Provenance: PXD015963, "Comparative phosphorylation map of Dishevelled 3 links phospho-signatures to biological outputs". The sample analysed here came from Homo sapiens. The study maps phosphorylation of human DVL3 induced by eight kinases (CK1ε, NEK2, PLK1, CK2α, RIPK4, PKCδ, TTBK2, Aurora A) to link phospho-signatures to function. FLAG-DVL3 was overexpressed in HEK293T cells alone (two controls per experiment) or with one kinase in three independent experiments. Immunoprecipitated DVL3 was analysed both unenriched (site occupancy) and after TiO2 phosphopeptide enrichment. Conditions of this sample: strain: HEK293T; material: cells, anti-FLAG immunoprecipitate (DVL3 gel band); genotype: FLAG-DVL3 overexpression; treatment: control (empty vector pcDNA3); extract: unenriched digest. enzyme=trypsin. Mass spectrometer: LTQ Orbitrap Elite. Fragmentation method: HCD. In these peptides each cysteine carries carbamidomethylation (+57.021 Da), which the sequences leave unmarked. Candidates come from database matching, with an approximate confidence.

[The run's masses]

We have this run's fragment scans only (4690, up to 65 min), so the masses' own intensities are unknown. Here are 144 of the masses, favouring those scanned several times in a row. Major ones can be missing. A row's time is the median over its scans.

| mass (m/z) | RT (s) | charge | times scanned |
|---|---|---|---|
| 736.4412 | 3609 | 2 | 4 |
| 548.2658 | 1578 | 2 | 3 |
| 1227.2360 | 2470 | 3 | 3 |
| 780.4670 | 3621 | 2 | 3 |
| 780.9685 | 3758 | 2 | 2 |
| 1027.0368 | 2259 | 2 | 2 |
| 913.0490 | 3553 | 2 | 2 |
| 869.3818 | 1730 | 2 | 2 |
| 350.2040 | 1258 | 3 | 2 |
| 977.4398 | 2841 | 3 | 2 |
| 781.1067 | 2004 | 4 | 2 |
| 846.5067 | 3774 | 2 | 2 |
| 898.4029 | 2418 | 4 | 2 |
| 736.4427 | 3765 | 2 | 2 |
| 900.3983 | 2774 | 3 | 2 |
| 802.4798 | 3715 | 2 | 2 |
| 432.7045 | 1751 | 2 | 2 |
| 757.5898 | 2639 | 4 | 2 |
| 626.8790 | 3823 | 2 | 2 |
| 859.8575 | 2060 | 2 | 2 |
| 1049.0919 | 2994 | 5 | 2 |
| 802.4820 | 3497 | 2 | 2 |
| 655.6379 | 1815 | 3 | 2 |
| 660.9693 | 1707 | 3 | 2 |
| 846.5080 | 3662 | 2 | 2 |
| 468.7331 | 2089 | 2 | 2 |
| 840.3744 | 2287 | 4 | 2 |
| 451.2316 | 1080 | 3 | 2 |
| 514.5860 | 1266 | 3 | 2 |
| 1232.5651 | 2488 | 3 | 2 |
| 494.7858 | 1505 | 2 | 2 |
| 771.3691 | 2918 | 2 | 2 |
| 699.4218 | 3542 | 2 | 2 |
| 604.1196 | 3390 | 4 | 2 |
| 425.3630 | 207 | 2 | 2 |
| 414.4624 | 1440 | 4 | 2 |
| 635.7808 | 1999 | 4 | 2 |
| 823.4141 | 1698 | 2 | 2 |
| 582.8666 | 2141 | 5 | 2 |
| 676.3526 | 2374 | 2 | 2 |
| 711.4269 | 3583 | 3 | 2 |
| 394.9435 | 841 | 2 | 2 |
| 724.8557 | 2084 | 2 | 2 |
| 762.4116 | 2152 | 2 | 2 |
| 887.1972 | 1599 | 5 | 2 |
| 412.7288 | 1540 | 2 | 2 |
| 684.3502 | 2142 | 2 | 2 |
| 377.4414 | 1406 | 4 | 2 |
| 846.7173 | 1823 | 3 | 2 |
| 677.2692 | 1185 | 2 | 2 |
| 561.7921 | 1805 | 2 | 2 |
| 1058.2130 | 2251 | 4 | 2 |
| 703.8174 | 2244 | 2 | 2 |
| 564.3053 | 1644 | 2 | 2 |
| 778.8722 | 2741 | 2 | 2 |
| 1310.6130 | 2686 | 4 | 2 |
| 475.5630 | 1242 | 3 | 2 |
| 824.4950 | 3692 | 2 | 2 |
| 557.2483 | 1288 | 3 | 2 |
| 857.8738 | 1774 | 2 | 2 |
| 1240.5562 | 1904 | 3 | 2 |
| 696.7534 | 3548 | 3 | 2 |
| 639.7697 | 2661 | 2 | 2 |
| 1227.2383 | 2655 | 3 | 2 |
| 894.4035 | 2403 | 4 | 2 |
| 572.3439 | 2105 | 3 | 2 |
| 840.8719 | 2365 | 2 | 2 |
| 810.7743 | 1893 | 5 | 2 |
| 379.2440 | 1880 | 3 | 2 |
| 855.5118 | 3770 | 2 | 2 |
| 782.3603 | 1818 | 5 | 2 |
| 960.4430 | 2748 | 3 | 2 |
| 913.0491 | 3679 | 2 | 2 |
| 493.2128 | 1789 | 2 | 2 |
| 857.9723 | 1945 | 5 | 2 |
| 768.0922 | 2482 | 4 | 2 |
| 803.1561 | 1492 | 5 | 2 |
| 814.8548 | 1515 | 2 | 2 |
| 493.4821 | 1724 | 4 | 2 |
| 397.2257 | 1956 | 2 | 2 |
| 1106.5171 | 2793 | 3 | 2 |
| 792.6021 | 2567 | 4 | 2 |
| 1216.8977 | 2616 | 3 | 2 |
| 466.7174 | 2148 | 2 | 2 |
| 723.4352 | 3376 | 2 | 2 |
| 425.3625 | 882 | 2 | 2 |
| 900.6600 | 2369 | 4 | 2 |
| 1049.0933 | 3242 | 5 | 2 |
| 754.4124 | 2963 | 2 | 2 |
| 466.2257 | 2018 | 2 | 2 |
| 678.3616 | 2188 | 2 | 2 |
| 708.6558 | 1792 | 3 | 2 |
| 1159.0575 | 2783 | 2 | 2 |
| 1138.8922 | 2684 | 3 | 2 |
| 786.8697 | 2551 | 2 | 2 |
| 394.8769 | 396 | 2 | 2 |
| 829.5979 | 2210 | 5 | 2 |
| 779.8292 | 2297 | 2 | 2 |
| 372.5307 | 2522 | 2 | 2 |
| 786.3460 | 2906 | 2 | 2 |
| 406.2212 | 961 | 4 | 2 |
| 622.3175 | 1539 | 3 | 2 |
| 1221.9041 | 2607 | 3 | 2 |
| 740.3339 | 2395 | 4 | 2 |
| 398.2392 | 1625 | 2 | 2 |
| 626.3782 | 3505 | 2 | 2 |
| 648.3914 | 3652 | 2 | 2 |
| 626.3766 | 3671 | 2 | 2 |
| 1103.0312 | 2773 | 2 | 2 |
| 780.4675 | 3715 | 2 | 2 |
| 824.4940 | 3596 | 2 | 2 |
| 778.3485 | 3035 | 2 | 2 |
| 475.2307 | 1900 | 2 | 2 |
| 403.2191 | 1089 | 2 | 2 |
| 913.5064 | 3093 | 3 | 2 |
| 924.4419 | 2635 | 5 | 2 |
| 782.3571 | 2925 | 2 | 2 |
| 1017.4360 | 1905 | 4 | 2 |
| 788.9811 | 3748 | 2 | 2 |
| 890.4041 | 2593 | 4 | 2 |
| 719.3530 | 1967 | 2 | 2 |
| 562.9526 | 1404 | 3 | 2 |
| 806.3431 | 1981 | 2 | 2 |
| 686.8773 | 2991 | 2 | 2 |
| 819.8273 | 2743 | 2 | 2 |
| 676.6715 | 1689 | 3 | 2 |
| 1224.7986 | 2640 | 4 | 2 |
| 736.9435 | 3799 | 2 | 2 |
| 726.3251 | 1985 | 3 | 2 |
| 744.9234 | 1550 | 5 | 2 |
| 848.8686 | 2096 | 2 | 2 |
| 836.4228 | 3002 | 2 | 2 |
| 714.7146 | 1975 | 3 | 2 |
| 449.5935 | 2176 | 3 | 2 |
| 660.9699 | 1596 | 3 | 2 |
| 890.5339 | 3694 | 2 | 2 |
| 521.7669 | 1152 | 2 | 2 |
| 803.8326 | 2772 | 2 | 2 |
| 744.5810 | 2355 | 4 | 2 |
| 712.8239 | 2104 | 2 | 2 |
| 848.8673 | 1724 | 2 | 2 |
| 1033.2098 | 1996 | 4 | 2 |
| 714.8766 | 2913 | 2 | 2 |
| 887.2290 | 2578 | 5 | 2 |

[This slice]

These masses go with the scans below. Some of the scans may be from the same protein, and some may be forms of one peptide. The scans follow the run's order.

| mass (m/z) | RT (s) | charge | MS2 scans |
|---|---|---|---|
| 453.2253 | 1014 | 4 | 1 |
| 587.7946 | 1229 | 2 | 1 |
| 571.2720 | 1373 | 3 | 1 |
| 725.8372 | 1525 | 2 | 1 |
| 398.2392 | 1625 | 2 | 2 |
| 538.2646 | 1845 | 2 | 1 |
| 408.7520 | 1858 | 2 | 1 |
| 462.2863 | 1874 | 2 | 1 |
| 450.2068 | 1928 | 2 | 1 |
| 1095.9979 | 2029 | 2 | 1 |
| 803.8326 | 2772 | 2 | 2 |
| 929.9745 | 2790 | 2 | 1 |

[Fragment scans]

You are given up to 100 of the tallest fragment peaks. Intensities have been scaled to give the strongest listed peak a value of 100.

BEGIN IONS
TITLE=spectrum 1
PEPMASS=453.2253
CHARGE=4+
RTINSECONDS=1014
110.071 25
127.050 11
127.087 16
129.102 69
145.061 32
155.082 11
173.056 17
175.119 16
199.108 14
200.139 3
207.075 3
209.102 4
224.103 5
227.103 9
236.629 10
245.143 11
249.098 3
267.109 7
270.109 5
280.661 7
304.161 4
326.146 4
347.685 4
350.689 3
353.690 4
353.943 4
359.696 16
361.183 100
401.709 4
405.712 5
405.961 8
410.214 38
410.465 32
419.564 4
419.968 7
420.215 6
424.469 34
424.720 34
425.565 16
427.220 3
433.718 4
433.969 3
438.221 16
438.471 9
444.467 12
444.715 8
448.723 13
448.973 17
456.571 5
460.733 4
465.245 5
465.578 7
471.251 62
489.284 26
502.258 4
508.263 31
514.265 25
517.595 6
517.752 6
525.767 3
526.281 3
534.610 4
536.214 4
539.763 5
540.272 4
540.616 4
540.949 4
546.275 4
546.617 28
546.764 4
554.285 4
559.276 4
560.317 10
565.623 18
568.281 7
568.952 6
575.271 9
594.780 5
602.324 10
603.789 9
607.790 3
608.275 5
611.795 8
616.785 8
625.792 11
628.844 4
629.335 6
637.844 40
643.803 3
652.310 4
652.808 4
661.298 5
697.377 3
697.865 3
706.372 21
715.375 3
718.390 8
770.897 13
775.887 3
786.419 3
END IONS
Proposed sequence: DGPEHATRLN(deam)GTAKGER, probability 0.95
Protein: Segment polarity protein dishevelled homolog DVL-3 (DVL3, Q92997)
Fragment ions:
110.071  imm. H
127.087  internal-GP-CO
145.061  a2+
155.082  internal-GP
173.056  b2+
175.119  y1+
199.108  internal-PE-CO
200.139  internal-AK
209.102  internal-HA
227.103  internal-PE
236.629  y4-NH3++
245.143  y4++
249.098  internal-EH-H2O
267.109  internal-EH
270.109  b3+
280.661  y5++
304.161  y2+
350.689  y7-H2O++
359.696  y7++
361.183  y3+
410.214  y15++++
410.465  y15++++ iso1
424.469  y16++++
424.720  y16++++ iso1
425.565  y12+++
448.723  precursor-H2O++++
448.973  precursor-NH3++++
471.251  y13+++
514.265  y14+++
536.214  b5+
546.617  y15+++
560.317  y5+
565.623  y16+++
575.271  b11++
602.324  y11++
616.785  b12-H2O++
625.792  b12++
628.844  y12-H2O++
629.335  y12-NH3++
637.844  y12++
652.310  b13-H2O++
652.808  b13-H2O++ iso1
697.865  y13-NH3++
706.372  y13++
718.390  y7+
770.897  y14++

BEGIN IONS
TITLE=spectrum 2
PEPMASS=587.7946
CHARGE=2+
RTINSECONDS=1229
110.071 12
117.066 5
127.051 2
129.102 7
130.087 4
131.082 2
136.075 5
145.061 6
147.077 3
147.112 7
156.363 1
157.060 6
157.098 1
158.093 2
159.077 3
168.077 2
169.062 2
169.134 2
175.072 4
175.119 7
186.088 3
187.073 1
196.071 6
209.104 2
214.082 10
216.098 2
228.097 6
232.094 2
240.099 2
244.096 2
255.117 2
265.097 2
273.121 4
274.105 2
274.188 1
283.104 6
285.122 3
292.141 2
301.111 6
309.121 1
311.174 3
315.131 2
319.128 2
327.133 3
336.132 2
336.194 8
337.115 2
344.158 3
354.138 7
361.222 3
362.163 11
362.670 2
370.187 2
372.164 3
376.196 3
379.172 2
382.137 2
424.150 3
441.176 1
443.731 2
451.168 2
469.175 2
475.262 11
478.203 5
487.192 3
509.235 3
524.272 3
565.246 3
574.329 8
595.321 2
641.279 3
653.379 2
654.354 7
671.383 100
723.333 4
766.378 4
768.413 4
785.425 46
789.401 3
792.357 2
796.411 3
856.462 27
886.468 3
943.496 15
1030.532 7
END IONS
Proposed sequence: GSSSANPVNSVR, probability 0.99
Protein: Kinesin-like protein KIF2C (KIF2C, Q99661)
Fragment ions:
117.066  a2+
127.051  b2-H2O+
131.082  internal-SA-CO
145.061  b2+
147.077  internal-SS-CO
157.060  internal-SS-H2O
158.093  y1-NH3+
159.077  internal-SA
175.072  internal-SS
175.119  y1+
186.088  internal-AN
214.082  b3-H2O+
232.094  b3+
273.121  internal-SAN
274.188  y2+
301.111  b4-H2O+
311.174  internal-NPV
319.128  b4+
336.194  y6++
361.222  y3+
475.262  y4+
574.329  y5+
653.379  y6-H2O+
654.354  y6-NH3+
671.383  y6+
785.425  y7+
856.462  y8+
943.496  y9+
1030.532  y10+

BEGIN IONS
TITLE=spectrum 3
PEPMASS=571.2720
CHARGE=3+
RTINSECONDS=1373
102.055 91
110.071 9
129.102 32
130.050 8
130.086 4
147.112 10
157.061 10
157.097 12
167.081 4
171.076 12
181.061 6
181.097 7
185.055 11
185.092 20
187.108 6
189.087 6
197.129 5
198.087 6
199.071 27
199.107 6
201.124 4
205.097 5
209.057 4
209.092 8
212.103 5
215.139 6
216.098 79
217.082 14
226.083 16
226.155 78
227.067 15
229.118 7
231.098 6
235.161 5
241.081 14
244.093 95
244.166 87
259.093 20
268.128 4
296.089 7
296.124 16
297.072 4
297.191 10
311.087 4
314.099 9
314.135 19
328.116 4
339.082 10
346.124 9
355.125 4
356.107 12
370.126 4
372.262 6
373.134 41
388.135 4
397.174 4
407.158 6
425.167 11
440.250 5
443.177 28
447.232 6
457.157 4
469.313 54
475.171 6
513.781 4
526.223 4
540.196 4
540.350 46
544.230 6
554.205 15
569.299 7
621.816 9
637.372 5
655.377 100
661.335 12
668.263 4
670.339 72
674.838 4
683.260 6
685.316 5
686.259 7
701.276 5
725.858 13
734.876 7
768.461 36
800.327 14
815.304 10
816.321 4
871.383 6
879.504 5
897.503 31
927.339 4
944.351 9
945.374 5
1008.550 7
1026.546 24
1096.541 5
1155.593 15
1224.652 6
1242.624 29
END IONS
Proposed sequence: NEEPSEEEIDAPKPK, probability 0.99
Protein: Nucleolar RNA helicase 2 (DDX21, Q9NR30)
Fragment ions:
102.055  imm. E
129.102  y1-H2O+
130.086  y1-NH3+
147.112  y1+
157.097  internal-PS-CO
167.081  internal-PS-H2O
185.092  internal-PS
189.087  internal-SE-CO
199.071  internal-SE-H2O
201.124  internal-ID-CO
216.098  a2+
217.082  internal-SE
226.083  b2-H2O+
226.155  y2-H2O+
227.067  b2-NH3+
229.118  internal-ID
231.098  internal-EE-CO
235.161  y4++
241.081  internal-EE-H2O
244.093  b2+
244.166  y2+
259.093  internal-EE
296.124  internal-EPS-H2O
297.191  internal-APK
314.135  internal-EPS
328.116  internal-SEE-H2O
346.124  internal-SEE
355.125  b3-H2O+
356.107  b3-NH3+
370.126  internal-EEE-H2O
372.262  y3+
373.134  b3+
388.135  internal-EEE
440.250  y8-H2O++
443.177  internal-EEPS
447.232  y12+++
469.313  y4+
475.171  internal-SEEE
513.781  y9++
540.196  b5-NH3+
540.350  y5+
569.299  y10-H2O++
621.816  y11++
637.372  y6-H2O+
655.377  y6+
661.335  y12-H2O++
670.339  y12++
686.259  b6+
725.858  y13-H2O++
768.461  y7+
815.304  b7+
897.503  y8+
944.351  b8+
1026.546  y9+
1155.593  y10+
1242.624  y11+

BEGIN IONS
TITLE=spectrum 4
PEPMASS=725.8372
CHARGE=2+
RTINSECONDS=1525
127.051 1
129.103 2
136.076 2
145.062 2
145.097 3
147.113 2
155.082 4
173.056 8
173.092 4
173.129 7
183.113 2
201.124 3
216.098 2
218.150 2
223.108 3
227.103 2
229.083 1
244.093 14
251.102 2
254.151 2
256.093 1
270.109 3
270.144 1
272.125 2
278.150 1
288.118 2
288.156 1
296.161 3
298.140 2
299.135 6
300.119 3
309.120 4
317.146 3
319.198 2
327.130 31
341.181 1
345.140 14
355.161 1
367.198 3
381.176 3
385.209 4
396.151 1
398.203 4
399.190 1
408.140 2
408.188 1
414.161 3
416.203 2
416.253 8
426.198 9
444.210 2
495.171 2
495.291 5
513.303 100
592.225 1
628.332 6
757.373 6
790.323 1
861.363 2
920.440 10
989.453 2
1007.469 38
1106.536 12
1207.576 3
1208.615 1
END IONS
Proposed sequence: GDATVSYEDPPTAK, probability 0.99
Protein: RNA-binding protein EWS (EWSR1, Q01844)
Fragment ions:
129.103  y1-H2O+
136.076  imm. Y
145.062  a2+
145.097  internal-AT-CO
147.113  y1+
155.082  internal-AT-H2O
173.056  b2+
173.092  internal-AT
201.124  y2-NH3+
216.098  a3+
218.150  y2+
223.108  internal-SY-CO
244.093  b3+
251.102  internal-SY
270.109  internal-DAT-H2O
270.144  internal-PTA
278.150  internal-PPT-H2O
288.118  internal-DAT
288.156  internal-TVS
296.161  internal-PPT
317.146  a4+
319.198  y3+
327.130  b4-H2O+
345.140  b4+
367.198  internal-PPTA
408.140  internal-YED
416.253  y4+
426.198  b5-H2O+
444.210  b5+
495.171  internal-SYED
495.291  y5-H2O+
513.303  y5+
628.332  y6+
757.373  y7+
920.440  y8+
989.453  y9-H2O+
1007.469  y9+
1106.536  y10+
1207.576  y11+

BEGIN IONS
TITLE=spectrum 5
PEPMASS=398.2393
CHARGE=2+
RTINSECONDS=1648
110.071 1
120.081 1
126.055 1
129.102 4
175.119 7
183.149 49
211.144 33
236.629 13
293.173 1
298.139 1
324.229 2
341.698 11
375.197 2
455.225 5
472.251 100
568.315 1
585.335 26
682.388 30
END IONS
Proposed sequence: LPLPAER, probability 0.98
Protein: Segment polarity protein dishevelled homolog DVL-3 (DVL3, Q92997)
Fragment ions:
175.119  y1+
183.149  a2+
211.144  b2+
236.629  y4++
293.173  y5++
298.139  internal-PAE
324.229  b3+
341.698  y6++
375.197  y3+
455.225  y4-NH3+
472.251  y4+
585.335  y5+
682.388  y6+

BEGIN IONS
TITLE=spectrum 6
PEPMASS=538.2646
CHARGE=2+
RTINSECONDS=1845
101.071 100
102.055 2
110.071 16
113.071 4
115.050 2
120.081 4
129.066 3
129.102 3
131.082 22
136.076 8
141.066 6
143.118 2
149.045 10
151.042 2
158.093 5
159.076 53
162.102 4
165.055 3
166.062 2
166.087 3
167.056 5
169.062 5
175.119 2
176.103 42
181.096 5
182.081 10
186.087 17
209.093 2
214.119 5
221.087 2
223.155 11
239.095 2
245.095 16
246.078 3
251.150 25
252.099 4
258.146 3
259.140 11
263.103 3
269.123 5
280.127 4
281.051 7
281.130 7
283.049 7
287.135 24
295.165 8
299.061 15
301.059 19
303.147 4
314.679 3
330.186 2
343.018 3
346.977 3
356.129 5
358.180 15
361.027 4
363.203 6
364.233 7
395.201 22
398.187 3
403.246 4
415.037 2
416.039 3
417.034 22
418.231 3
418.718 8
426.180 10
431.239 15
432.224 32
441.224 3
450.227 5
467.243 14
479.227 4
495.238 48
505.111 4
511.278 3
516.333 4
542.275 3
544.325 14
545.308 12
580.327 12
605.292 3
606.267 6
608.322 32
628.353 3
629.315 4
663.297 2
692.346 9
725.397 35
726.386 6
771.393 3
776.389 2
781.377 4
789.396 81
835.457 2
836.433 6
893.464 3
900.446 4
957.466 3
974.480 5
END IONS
Proposed sequence: TGQPM(ox)IHIY, probability 0.99
Protein: RNA-binding protein EWS (EWSR1, Q01844)
Fragment ions:
101.071  imm. Q
110.071  imm. H
131.082  a2+
136.076  imm. Y
141.066  b2-H2O+
159.076  b2+
182.081  y1+
259.140  a3+
269.123  b3-H2O+
287.135  b3+
295.165  y2+
358.180  internal-PM(ox)I
363.203  y6-CH4SO++
364.233  internal-IHI
395.201  y6++
398.187  internal-M(ox)IH
432.224  y3+
479.227  y8-NH3++
495.238  internal-PM(ox)IH
545.308  y4+
608.322  internal-PM(ox)IHI
692.346  y5+
725.397  y6-CH4SO+
789.396  y6+
974.480  y8+

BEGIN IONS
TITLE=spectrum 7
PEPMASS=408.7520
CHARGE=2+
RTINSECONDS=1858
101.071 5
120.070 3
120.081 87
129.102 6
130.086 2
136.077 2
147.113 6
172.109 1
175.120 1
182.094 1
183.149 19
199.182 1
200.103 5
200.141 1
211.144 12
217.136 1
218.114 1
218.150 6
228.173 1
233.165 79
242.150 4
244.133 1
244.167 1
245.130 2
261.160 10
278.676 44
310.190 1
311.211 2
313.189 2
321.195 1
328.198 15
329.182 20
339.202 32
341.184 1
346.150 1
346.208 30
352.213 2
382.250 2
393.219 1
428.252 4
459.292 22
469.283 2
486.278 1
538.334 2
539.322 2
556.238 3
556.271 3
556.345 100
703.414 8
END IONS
Proposed sequence: LFPIQAK, probability 0.99
Protein: Nucleolar RNA helicase 2 (DDX21, Q9NR30)
Fragment ions:
101.071  imm. Q
120.081  imm. F
129.102  y1-H2O+
130.086  y1-NH3+
147.113  y1+
172.109  internal-QA-CO
183.149  internal-PI-CO
200.103  internal-QA
200.141  y2-H2O+
211.144  internal-PI
218.150  y2+
233.165  a2+
242.150  internal-IQ
245.130  internal-FP
261.160  b2+
278.676  y5++
313.189  internal-IQA
328.198  y3-H2O+
329.182  y3-NH3+
339.202  internal-PIQ
346.208  y3+
352.213  y6++
459.292  y4+
539.322  y5-NH3+
556.345  y5+
703.414  y6+

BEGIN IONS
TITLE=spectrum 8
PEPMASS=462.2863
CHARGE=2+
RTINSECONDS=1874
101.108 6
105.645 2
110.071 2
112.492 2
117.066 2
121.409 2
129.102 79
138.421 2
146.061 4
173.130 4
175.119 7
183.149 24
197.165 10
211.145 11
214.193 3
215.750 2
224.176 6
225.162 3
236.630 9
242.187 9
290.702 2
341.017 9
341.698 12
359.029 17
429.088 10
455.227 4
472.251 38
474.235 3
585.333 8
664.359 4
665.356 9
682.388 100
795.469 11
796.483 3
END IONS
Compared with scan 5, the neutral mass is about 128.09 Da heavier. Recurring here: scan 5's y1+, y4+, y4++, y5+, y6+ and y6++.
Proposed sequence: KLPLPAER, probability 0.99
Protein: Segment polarity protein dishevelled homolog DVL-3 (DVL3, Q92997)
Fragment ions:
101.108  a1+
175.119  y1+
183.149  internal-LP-CO
211.145  internal-LP
214.193  a2+
224.176  b2-H2O+
225.162  b2-NH3+
236.630  y4++
242.187  b2+
341.698  y6++
455.227  y4-NH3+
472.251  y4+
585.333  y5+
665.356  y6-NH3+
682.388  y6+
795.469  y7+

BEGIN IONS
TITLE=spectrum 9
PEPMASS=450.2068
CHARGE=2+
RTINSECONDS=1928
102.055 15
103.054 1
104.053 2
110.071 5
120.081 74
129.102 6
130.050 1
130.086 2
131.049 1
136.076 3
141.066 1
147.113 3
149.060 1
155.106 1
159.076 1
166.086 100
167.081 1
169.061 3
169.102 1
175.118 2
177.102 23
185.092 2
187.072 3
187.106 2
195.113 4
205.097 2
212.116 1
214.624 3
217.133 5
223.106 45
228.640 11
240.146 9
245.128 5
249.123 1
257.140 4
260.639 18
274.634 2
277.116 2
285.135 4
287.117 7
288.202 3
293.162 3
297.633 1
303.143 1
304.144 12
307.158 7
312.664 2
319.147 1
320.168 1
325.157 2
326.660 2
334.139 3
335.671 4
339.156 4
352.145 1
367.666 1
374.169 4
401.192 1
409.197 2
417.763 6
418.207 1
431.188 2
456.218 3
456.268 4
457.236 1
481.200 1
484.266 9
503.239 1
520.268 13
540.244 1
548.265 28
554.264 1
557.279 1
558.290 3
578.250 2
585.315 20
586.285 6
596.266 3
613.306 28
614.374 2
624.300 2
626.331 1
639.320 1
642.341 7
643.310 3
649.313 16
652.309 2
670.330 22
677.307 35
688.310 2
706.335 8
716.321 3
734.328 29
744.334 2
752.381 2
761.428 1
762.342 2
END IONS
Proposed sequence: M(ox)RPFEGF, probability 0.98
Protein: Heterogeneous nuclear ribonucleoprotein U-like protein 1 (HNRNPUL1, Q9BUJ2)
Fragment ions:
102.055  imm. E
104.053  imm. M
120.081  imm. F
159.076  internal-EG-CO
166.086  y1+
169.061  internal-EG-H2O
187.072  internal-EG
205.097  y2-H2O+
217.133  internal-PF-CO
223.106  y2+
240.146  b2-CH4SO+
245.128  internal-PF
249.123  internal-FE-CO
274.634  b4++
277.116  internal-FE
287.117  b2-NH3+
304.144  b2+
334.139  y3-H2O+
339.156  b5++
352.145  y3+
367.666  b6++
374.169  internal-PFE
401.192  b3+
418.207  precursor-CH4SO++
431.188  internal-PFEG
481.200  y4-H2O+
484.266  b4-CH4SO+
520.268  a4+
548.265  b4+
578.250  y5-H2O+
596.266  y5+
613.306  b5-CH4SO+
649.313  a5+
670.330  b6-CH4SO+
677.307  b5+
706.335  a6+
716.321  b6-H2O+
734.328  b6+
752.381  y6+

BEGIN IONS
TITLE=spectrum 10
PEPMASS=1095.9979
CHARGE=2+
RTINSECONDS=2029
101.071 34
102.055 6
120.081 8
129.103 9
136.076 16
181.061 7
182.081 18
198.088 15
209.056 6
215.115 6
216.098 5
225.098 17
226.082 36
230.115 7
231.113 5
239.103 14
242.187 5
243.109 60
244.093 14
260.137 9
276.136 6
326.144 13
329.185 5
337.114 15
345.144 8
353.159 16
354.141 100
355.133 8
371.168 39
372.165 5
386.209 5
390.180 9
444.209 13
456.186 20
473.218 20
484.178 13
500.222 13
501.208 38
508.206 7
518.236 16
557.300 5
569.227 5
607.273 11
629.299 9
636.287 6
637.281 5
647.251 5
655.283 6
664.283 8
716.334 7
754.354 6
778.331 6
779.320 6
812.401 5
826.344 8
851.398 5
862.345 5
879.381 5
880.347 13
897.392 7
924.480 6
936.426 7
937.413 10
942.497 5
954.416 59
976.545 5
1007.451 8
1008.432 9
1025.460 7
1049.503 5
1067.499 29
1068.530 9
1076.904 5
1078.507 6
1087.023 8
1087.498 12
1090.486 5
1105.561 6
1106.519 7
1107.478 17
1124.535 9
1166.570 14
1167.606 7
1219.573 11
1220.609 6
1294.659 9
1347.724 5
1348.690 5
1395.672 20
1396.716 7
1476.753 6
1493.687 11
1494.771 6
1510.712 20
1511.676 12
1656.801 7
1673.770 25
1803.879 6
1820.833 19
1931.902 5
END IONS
Proposed sequence: QNQFYDTQVIKQENESGY, probability 0.99
Protein: Heterogeneous nuclear ribonucleoprotein U-like protein 1 (HNRNPUL1, Q9BUJ2)
Fragment ions:
101.071  a1+
102.055  imm. E
120.081  imm. F
136.076  imm. Y
182.081  y1+
215.115  a2+
216.098  internal-EN-CO
225.098  b2-H2O+
226.082  b2-NH3+
230.115  internal-TQ
239.103  y2+
242.187  internal-IK
243.109  b2+
244.093  internal-EN
276.136  internal-QF
329.185  internal-TQV
345.144  internal-DTQ
353.159  b3-H2O+
354.141  b3-NH3+
371.168  b3+
390.180  internal-NQF
444.209  internal-DTQV
500.222  b4-H2O+
501.208  b4-NH3+
508.206  internal-YDTQ
518.236  b4+
880.347  b7-NH3+
954.416  y8+
1067.499  y9+
1107.478  b9-NH3+
1166.570  y10+
1219.573  b10-H2O+
1395.672  y12+
1493.687  y13-NH3+
1510.712  y13+
1673.770  y14+
1820.833  y15+

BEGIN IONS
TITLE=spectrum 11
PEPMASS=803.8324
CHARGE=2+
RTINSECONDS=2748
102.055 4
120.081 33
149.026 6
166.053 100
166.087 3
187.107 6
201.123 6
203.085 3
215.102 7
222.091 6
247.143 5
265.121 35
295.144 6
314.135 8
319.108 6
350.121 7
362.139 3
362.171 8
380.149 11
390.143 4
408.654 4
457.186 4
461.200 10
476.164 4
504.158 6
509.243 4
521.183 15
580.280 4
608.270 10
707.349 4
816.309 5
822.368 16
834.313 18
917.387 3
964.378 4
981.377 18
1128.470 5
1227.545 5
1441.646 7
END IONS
Proposed sequence: MAM(ox)GNPSEFFVDVM(ox), probability 0.90 or M(ox)AMGNPSEFFVDVM(ox), probability 0.05
The fragments leave the site open.
Protein: Segment polarity protein dishevelled homolog DVL-3 (DVL3, Q92997) (or a close relative)
Fragment ions, assuming the first:
102.055  imm. E
120.081  imm. F
166.053  y1+
187.107  internal-VD-CO
201.123  y2-CH4SO+
203.085  b2+
215.102  internal-VD
247.143  internal-FV
265.121  y2+
295.144  internal-FF
314.135  internal-PSE
319.108  internal-M(ox)GN
350.121  b3+
362.139  y3-H2O+
362.171  internal-FVD
380.149  y3+
390.143  internal-AM(ox)GN
457.186  b5-CH4SO+
461.200  y4-H2O+
504.158  b5-NH3+
509.243  internal-FFVD
521.183  b5+
608.270  y5-H2O+
816.309  b8-H2O+
834.313  b8+
917.387  b9-CH4SO+
981.377  b9+

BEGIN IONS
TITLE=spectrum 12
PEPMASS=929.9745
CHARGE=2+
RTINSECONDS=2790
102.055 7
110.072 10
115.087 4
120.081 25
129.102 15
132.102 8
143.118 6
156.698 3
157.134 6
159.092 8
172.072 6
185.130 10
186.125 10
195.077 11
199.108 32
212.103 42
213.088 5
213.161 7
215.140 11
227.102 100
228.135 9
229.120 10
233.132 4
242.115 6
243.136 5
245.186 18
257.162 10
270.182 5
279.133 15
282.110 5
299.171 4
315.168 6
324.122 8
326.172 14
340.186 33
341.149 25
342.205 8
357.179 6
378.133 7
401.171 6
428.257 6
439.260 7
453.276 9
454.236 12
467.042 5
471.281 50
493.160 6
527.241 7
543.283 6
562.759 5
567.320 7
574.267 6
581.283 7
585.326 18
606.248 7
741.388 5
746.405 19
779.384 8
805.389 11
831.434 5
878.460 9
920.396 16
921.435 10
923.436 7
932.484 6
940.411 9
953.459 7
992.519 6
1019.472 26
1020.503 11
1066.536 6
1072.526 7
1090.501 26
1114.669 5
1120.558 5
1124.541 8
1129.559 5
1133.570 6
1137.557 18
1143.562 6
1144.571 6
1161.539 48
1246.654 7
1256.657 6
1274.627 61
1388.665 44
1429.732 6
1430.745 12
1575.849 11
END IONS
Proposed sequence: GKEIDFDDVAAINPELL, probability 0.99
Protein: Kinesin-like protein KIF2C (KIF2C, Q99661)
Fragment ions:
102.055  imm. E
120.081  imm. F
132.102  y1+
186.125  b2+
245.186  y2+
299.171  internal-AIN
315.168  b3+
340.186  internal-PEL
341.149  internal-NPE
357.179  internal-DVAA
378.133  internal-DFD
428.257  b4+
453.276  y4-H2O+
471.281  y4+
493.160  internal-DFDD
543.283  b5+
567.320  y5-H2O+
581.283  b11++
585.326  y5+
805.389  b7+
920.396  b8+
1019.472  b9+
1090.501  b10+
1161.539  b11+
1274.627  b12+
1388.665  b13+

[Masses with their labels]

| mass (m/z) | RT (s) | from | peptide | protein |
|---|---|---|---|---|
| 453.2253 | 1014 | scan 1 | DGPEHATRLN(deam)GTAKGER | DVL3 |
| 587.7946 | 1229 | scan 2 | GSSSANPVNSVR | KIF2C |
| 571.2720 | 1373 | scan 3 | NEEPSEEEIDAPKPK | DDX21 |
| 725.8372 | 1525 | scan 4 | GDATVSYEDPPTAK | EWSR1 |
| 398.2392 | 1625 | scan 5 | LPLPAER | DVL3 |
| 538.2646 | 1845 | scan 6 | TGQPM(ox)IHIY | EWSR1 |
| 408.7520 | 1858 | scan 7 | LFPIQAK | DDX21 |
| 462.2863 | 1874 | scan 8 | KLPLPAER | DVL3 |
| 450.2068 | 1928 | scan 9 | M(ox)RPFEGF | HNRNPUL1 |
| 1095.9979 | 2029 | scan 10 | QNQFYDTQVIKQENESGY | HNRNPUL1 |
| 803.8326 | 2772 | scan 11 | MAM(ox)GNPSEFFVDVM(ox) (site uncertain) | DVL3 (or a close relative) |
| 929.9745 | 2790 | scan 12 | GKEIDFDDVAAINPELL | KIF2C |

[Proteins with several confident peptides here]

- Scans 1, 5, 8 and 11: 4 peptides of Segment polarity protein dishevelled homolog DVL-3 (DVL3, Q92997). These scans cover residues 20-27, 150-166 and 703-716 of its 716 residues. 1 of the peptides could also come from a close relative.
- Scans 2 and 12: 2 peptides of Kinesin-like protein KIF2C (KIF2C, Q99661). These scans cover residues 53-69 and 178-189 of its 725 residues.
- Scans 3 and 7: 2 peptides of Nucleolar RNA helicase 2 (DDX21, Q9NR30). These scans cover residues 117-131 and 209-215 of its 783 residues.
- Scans 4 and 6: 2 peptides of RNA-binding protein EWS (EWSR1, Q01844). These scans cover residues 393-401 and 411-424 of its 656 residues.
- Scans 9 and 10: 2 peptides of Heterogeneous nuclear ribonucleoprotein U-like protein 1 (HNRNPUL1, Q9BUJ2). These scans cover residues 107-124 and 518-524 of its 856 residues.